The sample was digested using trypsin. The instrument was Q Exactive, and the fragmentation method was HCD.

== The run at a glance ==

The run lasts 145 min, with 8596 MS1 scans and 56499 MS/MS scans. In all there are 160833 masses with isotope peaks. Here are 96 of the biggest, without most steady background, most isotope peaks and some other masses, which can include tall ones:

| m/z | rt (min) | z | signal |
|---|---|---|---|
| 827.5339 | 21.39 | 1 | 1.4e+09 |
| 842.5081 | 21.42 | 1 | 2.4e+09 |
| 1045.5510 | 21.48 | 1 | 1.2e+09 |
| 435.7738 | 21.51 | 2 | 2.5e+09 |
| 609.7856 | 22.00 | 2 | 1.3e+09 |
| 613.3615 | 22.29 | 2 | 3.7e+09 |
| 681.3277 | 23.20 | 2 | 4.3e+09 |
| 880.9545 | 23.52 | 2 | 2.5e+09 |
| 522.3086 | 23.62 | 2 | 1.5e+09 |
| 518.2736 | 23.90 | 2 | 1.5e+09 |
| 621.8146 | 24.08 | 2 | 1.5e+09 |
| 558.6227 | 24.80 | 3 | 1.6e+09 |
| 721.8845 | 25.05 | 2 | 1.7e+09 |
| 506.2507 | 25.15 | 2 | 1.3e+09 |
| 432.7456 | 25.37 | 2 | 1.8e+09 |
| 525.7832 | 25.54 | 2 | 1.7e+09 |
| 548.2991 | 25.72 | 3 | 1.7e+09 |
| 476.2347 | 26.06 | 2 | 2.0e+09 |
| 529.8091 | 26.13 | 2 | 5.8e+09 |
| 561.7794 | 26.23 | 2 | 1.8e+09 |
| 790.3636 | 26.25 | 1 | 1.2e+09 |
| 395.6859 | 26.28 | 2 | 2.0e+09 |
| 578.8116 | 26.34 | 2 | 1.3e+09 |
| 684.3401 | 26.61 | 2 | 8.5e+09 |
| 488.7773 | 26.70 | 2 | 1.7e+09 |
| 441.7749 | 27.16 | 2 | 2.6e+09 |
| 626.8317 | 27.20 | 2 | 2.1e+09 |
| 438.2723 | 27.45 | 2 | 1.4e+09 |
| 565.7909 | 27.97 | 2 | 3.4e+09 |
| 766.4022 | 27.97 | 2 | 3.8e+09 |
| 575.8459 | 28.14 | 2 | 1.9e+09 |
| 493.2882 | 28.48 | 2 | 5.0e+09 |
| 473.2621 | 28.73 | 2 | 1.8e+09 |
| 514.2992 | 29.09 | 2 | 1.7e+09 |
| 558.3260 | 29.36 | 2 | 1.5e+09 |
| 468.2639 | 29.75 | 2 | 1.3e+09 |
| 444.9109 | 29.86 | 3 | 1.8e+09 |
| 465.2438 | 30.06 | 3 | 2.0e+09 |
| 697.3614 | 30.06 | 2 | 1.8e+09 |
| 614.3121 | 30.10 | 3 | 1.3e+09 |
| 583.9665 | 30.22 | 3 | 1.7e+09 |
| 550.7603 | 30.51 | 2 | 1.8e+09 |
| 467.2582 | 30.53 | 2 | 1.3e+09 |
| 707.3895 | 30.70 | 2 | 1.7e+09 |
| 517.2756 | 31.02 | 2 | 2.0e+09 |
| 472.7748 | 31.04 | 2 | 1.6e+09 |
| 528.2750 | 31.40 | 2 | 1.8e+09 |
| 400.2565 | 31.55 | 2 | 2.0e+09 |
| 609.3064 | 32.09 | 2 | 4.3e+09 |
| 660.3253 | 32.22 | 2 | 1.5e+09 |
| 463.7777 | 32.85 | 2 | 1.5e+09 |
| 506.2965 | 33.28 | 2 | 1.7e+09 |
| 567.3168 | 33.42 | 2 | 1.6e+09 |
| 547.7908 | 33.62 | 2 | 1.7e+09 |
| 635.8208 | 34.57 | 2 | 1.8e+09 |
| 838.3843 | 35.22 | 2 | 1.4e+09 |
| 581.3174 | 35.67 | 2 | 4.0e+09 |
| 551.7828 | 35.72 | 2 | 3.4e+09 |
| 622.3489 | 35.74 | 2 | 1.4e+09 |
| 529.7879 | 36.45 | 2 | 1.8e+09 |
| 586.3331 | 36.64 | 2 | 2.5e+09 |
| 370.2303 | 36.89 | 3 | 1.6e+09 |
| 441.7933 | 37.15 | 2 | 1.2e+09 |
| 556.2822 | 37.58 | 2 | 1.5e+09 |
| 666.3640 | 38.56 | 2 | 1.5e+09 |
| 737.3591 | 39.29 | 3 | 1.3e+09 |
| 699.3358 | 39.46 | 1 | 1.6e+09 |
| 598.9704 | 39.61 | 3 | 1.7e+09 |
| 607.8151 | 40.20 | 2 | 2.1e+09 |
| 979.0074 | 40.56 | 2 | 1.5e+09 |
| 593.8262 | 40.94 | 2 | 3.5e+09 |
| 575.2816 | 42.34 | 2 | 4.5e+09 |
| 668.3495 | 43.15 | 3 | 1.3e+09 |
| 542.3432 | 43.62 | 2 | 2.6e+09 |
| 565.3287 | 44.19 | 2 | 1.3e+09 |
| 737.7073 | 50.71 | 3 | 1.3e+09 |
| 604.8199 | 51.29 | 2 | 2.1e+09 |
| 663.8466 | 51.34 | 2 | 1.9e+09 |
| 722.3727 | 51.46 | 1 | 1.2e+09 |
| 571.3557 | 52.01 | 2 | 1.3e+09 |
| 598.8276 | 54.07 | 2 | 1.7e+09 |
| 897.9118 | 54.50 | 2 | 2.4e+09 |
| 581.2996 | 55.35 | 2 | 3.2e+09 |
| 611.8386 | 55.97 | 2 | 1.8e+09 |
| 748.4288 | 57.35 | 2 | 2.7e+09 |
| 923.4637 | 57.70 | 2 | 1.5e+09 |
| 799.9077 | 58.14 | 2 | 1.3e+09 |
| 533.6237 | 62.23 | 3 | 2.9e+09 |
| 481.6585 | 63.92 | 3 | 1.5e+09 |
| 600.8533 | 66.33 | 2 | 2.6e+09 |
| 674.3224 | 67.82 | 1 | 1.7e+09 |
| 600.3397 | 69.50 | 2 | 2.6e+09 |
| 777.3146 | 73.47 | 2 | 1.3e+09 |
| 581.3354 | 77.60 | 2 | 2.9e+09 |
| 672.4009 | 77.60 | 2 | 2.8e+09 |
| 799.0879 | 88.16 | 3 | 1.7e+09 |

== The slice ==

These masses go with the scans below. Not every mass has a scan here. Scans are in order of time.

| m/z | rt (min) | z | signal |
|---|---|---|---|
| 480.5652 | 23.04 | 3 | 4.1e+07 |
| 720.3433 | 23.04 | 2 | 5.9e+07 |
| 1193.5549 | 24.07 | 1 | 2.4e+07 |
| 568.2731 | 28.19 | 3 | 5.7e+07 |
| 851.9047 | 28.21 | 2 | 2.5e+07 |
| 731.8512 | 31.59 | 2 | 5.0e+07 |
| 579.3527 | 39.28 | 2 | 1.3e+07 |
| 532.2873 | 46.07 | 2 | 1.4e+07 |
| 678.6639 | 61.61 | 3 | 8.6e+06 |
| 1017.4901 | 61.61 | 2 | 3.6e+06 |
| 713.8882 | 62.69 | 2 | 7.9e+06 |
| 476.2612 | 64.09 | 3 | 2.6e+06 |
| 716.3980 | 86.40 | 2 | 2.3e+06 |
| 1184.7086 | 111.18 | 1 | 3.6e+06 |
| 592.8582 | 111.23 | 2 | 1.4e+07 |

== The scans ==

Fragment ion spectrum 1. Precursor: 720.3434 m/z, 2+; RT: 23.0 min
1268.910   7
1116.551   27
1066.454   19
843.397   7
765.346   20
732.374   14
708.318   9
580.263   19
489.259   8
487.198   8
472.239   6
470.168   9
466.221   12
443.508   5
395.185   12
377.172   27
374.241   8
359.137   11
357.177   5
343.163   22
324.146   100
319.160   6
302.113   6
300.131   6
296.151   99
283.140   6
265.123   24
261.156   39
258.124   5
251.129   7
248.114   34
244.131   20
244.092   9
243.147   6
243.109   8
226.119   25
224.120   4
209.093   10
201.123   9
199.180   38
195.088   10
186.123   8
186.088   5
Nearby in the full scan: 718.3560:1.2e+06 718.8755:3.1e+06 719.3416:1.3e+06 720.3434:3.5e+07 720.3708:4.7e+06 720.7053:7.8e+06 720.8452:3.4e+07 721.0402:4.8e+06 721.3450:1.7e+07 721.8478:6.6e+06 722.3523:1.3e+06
Peptide matches:
  HWAANQGWDLNK (very strong)
Fragment annotation: 186.088 (int. AN), 243.109 (int. NQ), 243.147 (y2-H2O), 244.131 (y2-NH3), 258.124 (int. WA), 261.156 (y2), 296.151 (a2), 300.131 (int. NQG), 302.113 (int. WD), 324.146 (b2), 343.163 (int. DLN), 359.137 (int. GWD), 374.241 (y3), 377.172 (b3-H2O), 395.185 (b3), 466.221 (b4), 472.239 (y4-NH3), 487.198 (int. QGWD), 580.263 (b5), 708.318 (b6), 732.374 (y6), 765.346 (b7), 843.397 (y7-NH3), 1066.454 (b9), 1116.551 (y10)

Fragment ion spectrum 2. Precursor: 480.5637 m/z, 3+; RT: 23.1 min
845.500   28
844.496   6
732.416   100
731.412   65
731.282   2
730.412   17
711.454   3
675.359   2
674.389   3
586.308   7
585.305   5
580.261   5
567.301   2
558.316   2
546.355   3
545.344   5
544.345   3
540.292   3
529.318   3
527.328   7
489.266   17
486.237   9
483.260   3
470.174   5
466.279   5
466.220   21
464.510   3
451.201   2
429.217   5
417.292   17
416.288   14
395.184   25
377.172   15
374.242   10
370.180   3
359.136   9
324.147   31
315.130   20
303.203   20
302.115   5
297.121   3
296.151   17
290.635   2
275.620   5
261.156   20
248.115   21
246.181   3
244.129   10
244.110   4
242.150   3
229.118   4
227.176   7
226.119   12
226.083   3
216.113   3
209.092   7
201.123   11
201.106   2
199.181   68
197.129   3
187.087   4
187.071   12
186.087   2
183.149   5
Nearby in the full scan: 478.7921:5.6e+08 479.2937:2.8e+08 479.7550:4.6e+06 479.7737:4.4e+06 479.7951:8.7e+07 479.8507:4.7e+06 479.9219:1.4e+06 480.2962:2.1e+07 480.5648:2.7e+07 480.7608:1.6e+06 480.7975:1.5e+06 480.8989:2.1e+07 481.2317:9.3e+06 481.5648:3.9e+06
The same neutral mass as scan 1, at another charge and at about the same time. Shared peaks include that scan's b2, b3, b4, b5, y2 and y3.
Peptide matches:
  HWAANQGWDLNK (very strong)
Fragment annotation: 244.129 (y2-NH3), 261.156 (y2), 290.635 (b5²⁺), 296.151 (a2), 324.147 (b2), 359.136 (int. GWD), 374.242 (y3), 377.172 (b3-H2O), 395.184 (b3), 466.220 (b4), 489.266 (y4), 580.261 (b5)

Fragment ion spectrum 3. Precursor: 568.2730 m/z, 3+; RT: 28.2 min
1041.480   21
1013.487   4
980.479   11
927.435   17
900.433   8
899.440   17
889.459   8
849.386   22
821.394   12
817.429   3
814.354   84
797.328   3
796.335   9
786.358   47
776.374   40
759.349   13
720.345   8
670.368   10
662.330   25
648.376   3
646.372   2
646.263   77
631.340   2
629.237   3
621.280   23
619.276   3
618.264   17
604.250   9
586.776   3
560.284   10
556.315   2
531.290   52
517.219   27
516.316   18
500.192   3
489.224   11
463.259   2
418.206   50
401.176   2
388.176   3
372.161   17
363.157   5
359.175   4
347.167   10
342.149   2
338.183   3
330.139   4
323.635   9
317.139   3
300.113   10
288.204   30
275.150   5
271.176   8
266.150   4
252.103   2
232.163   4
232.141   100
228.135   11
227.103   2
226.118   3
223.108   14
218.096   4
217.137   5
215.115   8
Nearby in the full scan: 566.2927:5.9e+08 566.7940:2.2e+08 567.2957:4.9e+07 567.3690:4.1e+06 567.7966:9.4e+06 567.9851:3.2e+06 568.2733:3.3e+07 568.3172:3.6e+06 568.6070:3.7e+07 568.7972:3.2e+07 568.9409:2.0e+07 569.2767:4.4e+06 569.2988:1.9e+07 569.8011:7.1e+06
Peptide matches:
  C[+57.0215]RAEEPALNMLADGR (very strong)
Fragment annotation: 215.115 (y2-NH3), 227.103 (int. EP), 228.135 (int. LN), 232.141 (y2), 266.150 (y5²⁺), 300.113 (b2-NH3), 317.139 (b2), 323.635 (b5²⁺), 330.139 (y3-NH3), 347.167 (y3), 359.175 (int. LNM), 363.157 (b6-H2O²⁺), 372.161 (b6²⁺), 388.176 (b3), 401.176 (y4-NH3), 418.206 (y4), 489.224 (a4), 500.192 (b4-NH3), 517.219 (b4), 531.290 (y5), 618.264 (a5), 629.237 (b5-NH3), 646.263 (b5), 662.330 (y6), 759.349 (y7-NH3), 776.374 (y7), 786.358 (a7), 796.335 (b7-H2O), 797.328 (b7-NH3), 814.354 (b7), 889.459 (y8), 899.440 (a8), 927.435 (b8), 1013.487 (a9), 1041.480 (b9)

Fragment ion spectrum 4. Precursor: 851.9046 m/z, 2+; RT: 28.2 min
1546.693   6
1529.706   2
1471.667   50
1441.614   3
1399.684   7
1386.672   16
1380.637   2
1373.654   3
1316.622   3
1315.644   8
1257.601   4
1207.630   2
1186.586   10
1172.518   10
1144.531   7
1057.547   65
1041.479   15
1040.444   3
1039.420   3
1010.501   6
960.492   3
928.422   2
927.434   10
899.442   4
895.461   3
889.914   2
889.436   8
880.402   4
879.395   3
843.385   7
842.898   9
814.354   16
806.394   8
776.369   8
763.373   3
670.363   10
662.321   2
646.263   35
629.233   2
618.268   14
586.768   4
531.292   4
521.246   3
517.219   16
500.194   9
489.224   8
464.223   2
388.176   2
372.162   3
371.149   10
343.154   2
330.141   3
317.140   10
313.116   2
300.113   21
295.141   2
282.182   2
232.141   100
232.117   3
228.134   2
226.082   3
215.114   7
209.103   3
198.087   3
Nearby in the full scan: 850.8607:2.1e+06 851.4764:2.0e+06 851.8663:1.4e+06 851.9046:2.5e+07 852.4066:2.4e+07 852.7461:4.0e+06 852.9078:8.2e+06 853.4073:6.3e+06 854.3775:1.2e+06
The same neutral mass as scan 3, in a different charge state and at about the same time. Recurring here: scan 3's b5, b7, b8, b9, y2, y5, y6 and y7.
Peptide matches:
  C[+57.0215]RAEEPALNMLADGR (very strong)
Fragment annotation: 215.114 (y2-NH3), 228.134 (int. LN), 232.141 (y2), 282.182 (int. PAL), 300.113 (b2-NH3), 317.140 (b2), 330.141 (y3-NH3), 371.149 (b3-NH3), 388.176 (b3), 464.223 (b8²⁺), 489.224 (a4), 500.194 (b4-NH3), 517.219 (b4), 521.246 (b9²⁺), 531.292 (y5), 586.768 (b10²⁺), 618.268 (a5), 629.233 (b5-NH3), 646.263 (b5), 662.321 (y6), 763.373 (y14-NH3²⁺), 776.369 (y7), 814.354 (b7), 842.898 (precursor-H2O²⁺), 843.385 (precursor-NH3²⁺), 899.442 (a8), 927.434 (b8), 960.492 (y9), 1041.479 (b9), 1057.547 (y10), 1144.531 (a10), 1172.518 (b10), 1186.586 (y11), 1315.644 (y12), 1386.672 (y13), 1471.667 (b13)

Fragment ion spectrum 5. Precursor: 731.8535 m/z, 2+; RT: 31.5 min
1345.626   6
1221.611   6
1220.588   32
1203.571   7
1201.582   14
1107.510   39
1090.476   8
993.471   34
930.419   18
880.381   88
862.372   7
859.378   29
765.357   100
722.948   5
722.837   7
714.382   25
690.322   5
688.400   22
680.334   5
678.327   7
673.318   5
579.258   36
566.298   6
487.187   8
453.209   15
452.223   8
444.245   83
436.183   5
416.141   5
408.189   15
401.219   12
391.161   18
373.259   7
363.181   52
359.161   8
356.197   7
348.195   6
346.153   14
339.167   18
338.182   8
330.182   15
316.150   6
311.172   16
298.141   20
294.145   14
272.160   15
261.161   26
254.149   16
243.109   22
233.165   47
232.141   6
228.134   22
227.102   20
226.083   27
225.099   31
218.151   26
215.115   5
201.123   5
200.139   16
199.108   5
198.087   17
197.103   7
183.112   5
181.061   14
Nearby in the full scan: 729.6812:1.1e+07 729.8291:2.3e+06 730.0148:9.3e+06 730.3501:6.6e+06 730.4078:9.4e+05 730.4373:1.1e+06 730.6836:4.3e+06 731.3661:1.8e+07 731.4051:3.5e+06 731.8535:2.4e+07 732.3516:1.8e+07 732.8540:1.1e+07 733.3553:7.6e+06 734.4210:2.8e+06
Peptide matches:
  QNLNIDSVSEMRG (very strong)
Fragment annotation: 200.139 (int. NL-CO), 215.115 (a2), 225.099 (b2-H2O), 226.083 (b2-NH3), 228.134 (int. NL), 232.141 (y2), 243.109 (b2), 298.141 (int. IDS-H2O), 316.150 (int. IDS), 338.182 (b3-H2O), 339.167 (b3-NH3), 346.153 (y3-NH3), 356.197 (b3), 363.181 (y3), 452.223 (b4-H2O), 453.209 (b4-NH3), 566.298 (b5-NH3), 579.258 (y5), 678.327 (y6), 680.334 (b6-H2O), 722.837 (precursor-H2O²⁺), 765.357 (y7), 862.372 (y8-H2O), 880.381 (y8), 993.471 (y9), 1090.476 (y10-NH3), 1107.510 (y10), 1203.571 (y11-NH3), 1220.588 (y11)

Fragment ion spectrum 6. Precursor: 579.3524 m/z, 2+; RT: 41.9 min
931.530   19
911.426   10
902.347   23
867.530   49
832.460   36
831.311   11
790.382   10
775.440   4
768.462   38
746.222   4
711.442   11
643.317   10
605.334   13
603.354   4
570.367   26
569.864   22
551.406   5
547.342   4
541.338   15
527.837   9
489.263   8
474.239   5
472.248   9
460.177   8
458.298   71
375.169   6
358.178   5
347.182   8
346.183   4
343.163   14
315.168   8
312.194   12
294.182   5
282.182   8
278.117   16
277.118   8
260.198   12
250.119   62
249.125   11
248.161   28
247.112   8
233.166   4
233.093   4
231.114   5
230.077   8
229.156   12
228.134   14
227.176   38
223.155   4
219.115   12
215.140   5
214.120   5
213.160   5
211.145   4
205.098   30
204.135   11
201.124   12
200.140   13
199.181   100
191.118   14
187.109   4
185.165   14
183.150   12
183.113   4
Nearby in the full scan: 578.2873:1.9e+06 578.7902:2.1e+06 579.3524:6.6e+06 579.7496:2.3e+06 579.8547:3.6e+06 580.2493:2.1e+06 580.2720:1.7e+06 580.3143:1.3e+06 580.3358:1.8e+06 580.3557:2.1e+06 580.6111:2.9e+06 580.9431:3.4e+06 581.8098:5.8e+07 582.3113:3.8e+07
Peptide matches:
  IIVGGIM[+15.9949]PITK (very strong)
Fragment annotation: 199.181 (a2), 214.120 (int. VGG), 227.176 (b2), 228.134 (int. GGI), 248.161 (y2), 294.182 (int. PIT-H2O), 312.194 (int. PIT), 358.178 (int. IM[+15.9949]P), 375.169 (int. GGIM[+15.9949]), 458.298 (y4), 541.338 (y5-CH4SO), 605.334 (y5), 711.442 (y7-CH4SO), 768.462 (y8-CH4SO), 775.440 (y7), 832.460 (y8), 867.530 (y9-CH4SO), 931.530 (y9)

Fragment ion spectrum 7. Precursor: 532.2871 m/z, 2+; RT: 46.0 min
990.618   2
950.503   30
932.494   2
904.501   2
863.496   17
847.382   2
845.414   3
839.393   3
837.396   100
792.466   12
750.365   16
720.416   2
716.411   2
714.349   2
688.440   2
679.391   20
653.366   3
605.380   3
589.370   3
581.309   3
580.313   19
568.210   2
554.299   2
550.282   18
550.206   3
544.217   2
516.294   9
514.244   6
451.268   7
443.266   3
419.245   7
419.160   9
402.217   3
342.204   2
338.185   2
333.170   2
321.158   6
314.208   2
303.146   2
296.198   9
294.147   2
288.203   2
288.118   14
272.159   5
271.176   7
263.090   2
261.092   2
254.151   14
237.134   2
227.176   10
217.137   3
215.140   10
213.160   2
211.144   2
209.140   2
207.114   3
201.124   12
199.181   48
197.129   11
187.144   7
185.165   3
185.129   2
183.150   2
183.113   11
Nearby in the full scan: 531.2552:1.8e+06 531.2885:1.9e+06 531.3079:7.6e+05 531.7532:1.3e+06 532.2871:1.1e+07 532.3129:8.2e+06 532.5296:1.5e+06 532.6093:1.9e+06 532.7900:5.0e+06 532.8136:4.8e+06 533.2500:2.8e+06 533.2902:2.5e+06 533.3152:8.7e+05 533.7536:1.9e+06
Peptide matches:
  ILSAEMMLR (very strong)
Fragment annotation: 183.113 (int. LS-H2O), 199.181 (a2), 201.124 (int. LS), 227.176 (b2), 254.151 (int. LSA-H2O), 261.092 (int. EM), 263.090 (int. MM), 271.176 (y2-NH3), 272.159 (int. LSA), 288.118 (int. SAE), 288.203 (y2), 296.198 (b3-H2O), 314.208 (b3), 402.217 (y3-NH3), 419.160 (int. SAEM), 419.245 (y3), 550.282 (y4), 750.365 (y6), 837.396 (y7)

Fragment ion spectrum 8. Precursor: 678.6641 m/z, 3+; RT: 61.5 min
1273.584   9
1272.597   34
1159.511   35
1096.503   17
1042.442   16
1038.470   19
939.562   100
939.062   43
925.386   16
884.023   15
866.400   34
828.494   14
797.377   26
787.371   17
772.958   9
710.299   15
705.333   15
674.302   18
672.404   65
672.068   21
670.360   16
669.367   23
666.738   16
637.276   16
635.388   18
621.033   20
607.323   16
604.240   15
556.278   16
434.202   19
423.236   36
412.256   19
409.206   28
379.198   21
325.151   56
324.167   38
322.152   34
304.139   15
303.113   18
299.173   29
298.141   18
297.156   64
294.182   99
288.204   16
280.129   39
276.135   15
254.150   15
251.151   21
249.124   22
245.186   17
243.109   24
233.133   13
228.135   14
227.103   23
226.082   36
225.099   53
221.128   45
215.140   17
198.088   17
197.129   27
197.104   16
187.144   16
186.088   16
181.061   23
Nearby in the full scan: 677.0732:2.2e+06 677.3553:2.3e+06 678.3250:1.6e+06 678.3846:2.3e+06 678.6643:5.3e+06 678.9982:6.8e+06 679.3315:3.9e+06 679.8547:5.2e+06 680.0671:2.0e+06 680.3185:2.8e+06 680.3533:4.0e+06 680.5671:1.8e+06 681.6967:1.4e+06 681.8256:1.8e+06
Peptide matches:
  QNVVPSHLC[+57.0215]DTNLFDFK (very strong)
Fragment annotation: 225.099 (b2-H2O), 226.082 (b2-NH3), 243.109 (b2), 294.182 (y2), 304.139 (int. PSH-H2O), 322.152 (int. PSH), 324.167 (b3-H2O), 325.151 (b3-NH3), 409.206 (y3), 423.236 (b4-H2O), 556.278 (y4), 607.323 (b6-H2O), 669.367 (y5), 705.333 (y11²⁺), 710.299 (int. PSHLC[+57.0215]D), 797.377 (y13²⁺), 1159.511 (y9), 1272.597 (y10)

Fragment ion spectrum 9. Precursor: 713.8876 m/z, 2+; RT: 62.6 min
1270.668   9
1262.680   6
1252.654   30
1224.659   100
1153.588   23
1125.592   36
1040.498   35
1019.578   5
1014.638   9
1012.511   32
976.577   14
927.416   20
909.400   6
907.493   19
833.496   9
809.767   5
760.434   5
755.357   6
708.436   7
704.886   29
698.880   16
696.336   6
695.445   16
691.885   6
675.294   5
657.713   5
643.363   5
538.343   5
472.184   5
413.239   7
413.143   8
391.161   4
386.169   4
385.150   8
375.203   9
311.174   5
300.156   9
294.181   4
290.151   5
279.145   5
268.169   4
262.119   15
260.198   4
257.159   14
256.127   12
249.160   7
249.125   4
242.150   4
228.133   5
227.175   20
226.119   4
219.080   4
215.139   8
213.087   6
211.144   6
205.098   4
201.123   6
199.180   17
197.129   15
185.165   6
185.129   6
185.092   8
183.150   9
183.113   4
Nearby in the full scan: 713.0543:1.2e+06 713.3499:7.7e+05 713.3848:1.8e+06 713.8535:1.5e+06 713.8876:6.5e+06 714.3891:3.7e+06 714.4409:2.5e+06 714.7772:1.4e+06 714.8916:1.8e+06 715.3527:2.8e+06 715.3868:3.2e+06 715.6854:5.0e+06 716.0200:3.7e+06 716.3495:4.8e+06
Peptide matches:
  FGGESVLAGSIIVR and a sodium ion in place of a proton (+21.982 Da), position not fixed by the fragments (strong)
Fragment annotation: 205.098 (b2), 242.150 (int. LAG), 257.159 (y2-NH3), 262.119 (b3), 385.150 (a4), 413.143 (b4), 704.886 (precursor-H2O²⁺), 909.400 (b10-H2O), 927.416 (b10), 1012.511 (a11), 1014.638 (y10), 1040.498 (b11), 1125.592 (a12), 1153.588 (b12), 1224.659 (a13), 1252.654 (b13), 1262.680 (y13-NH3)

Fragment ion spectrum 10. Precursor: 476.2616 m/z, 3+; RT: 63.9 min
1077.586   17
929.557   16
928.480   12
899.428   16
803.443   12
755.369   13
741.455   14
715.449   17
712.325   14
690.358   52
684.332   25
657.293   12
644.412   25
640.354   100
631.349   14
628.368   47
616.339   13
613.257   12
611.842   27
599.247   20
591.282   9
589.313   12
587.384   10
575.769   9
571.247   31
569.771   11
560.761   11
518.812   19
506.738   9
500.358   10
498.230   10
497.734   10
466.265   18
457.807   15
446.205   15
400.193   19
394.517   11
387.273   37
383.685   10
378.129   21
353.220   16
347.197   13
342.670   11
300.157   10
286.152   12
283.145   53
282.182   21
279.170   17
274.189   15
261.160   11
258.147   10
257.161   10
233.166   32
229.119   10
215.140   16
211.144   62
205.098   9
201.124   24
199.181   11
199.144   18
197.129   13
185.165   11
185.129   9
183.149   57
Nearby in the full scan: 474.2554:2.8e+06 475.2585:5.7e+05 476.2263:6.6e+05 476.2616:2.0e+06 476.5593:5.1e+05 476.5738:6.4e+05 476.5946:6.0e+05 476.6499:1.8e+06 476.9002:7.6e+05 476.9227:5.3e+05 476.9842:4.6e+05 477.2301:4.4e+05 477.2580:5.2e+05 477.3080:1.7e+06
Peptide matches:
  FGGESVLAGSIIVR and a sodium ion in place of a proton (+21.982 Da), position not fixed by the fragments (strong)
Fragment annotation: 205.098 (b2), 257.161 (y2-NH3), 258.147 (int. GSI), 274.189 (y2), 387.273 (y3), 500.358 (y4), 571.247 (a6), 599.247 (b6), 611.842 (y12²⁺), 631.349 (y13-H2O²⁺), 640.354 (y13²⁺), 644.412 (y6), 684.332 (a7), 712.325 (b7), 715.449 (y7)

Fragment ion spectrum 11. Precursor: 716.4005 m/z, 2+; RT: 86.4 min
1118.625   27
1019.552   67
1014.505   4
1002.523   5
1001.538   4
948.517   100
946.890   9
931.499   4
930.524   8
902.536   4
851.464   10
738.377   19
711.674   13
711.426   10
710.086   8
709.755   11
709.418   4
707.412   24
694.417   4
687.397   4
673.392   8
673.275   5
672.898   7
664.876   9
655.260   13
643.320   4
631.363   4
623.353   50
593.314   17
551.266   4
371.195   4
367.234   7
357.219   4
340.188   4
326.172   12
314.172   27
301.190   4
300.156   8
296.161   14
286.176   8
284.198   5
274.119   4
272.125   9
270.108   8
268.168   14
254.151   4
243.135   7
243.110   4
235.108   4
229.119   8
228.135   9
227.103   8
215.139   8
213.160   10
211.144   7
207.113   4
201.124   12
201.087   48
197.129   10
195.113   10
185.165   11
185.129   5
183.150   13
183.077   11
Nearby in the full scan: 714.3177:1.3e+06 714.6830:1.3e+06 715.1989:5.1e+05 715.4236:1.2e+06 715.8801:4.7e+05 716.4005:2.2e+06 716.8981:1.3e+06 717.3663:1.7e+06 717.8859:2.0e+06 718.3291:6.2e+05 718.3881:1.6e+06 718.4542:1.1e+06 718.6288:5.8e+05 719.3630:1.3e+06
Peptide matches:
  EALVAPLDFTSLR (strong)
Fragment annotation: 183.077 (b2-H2O), 183.150 (int. PL-CO), 185.129 (int. AL), 185.165 (int. LV-CO), 201.087 (b2), 201.124 (int. SL), 211.144 (int. PL), 213.160 (int. LV), 229.119 (int. LD), 268.168 (int. VAP), 284.198 (int. ALV), 286.176 (a3), 296.161 (b3-H2O), 314.172 (b3), 326.172 (int. PLD), 623.353 (y5), 694.417 (b7), 738.377 (y6), 851.464 (y7), 931.499 (y8-NH3), 948.517 (y8), 1001.538 (y9-H2O), 1002.523 (y9-NH3), 1019.552 (y9), 1118.625 (y10)

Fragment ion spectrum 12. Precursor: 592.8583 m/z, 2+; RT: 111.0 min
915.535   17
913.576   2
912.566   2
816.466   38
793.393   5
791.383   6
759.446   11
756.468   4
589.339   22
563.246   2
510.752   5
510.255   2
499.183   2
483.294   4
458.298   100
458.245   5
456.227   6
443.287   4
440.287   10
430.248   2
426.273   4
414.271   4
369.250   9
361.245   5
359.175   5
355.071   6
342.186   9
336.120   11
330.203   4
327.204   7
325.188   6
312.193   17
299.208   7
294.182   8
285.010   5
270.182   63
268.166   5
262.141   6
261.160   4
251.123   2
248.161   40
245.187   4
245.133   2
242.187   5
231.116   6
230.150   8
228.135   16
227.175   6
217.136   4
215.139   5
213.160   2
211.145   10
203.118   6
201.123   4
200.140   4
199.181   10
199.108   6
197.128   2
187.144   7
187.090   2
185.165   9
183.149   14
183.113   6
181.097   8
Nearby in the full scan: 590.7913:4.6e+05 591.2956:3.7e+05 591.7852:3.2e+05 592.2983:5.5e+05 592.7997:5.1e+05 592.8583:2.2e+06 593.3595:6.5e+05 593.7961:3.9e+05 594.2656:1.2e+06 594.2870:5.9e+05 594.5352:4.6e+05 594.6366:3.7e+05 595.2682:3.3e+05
Peptide matches:
  [+43.0058]-IIVGGIMPITK (strong)
Fragment annotation: 183.149 (int. PI-CO), 185.165 (int. IV-CO), 187.144 (int. IT-CO), 197.128 (int. IT-H2O), 211.145 (int. PI), 213.160 (int. IV), 215.139 (int. IT), 217.136 (int. IM-CO), 228.135 (int. GGI), 230.150 (y2-H2O), 242.187 (a2), 245.133 (int. IM), 248.161 (y2), 270.182 (b2), 294.182 (int. PIT-H2O), 312.193 (int. PIT), 327.204 (int. IVGG), 342.186 (int. IMP), 359.175 (int. GGIM), 361.245 (y3), 369.250 (b3), 426.273 (b4), 440.287 (y4-H2O), 458.298 (y4), 483.294 (b5), 589.339 (y5), 759.446 (y7), 816.466 (y8), 915.535 (y9)

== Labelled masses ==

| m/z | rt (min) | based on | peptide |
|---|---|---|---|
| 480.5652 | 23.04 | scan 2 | HWAANQGWDLNK |
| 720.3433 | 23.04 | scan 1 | HWAANQGWDLNK |
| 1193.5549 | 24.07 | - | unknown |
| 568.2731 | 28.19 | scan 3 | C[+57.0215]RAEEPALNMLADGR |
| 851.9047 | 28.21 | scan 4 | C[+57.0215]RAEEPALNMLADGR |
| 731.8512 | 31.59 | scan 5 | QNLNIDSVSEMRG |
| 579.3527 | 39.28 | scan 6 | IIVGGIM[+15.9949]PITK |
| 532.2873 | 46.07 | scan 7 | ILSAEMMLR |
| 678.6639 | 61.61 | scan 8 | QNVVPSHLC[+57.0215]DTNLFDFK |
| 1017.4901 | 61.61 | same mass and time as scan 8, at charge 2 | QNVVPSHLC[+57.0215]DTNLFDFK |
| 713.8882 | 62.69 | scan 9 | FGGESVLAGSIIVR + a sodium ion in place of a proton (+21.982 Da) (site open) |
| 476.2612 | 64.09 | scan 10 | FGGESVLAGSIIVR, carrying a sodium ion in place of a proton (+21.982 Da) at an undetermined site |
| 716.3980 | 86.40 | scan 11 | EALVAPLDFTSLR |
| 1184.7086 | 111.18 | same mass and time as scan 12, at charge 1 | [+43.0058]-IIVGGIMPITK |
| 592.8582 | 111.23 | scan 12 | [+43.0058]-IIVGGIMPITK |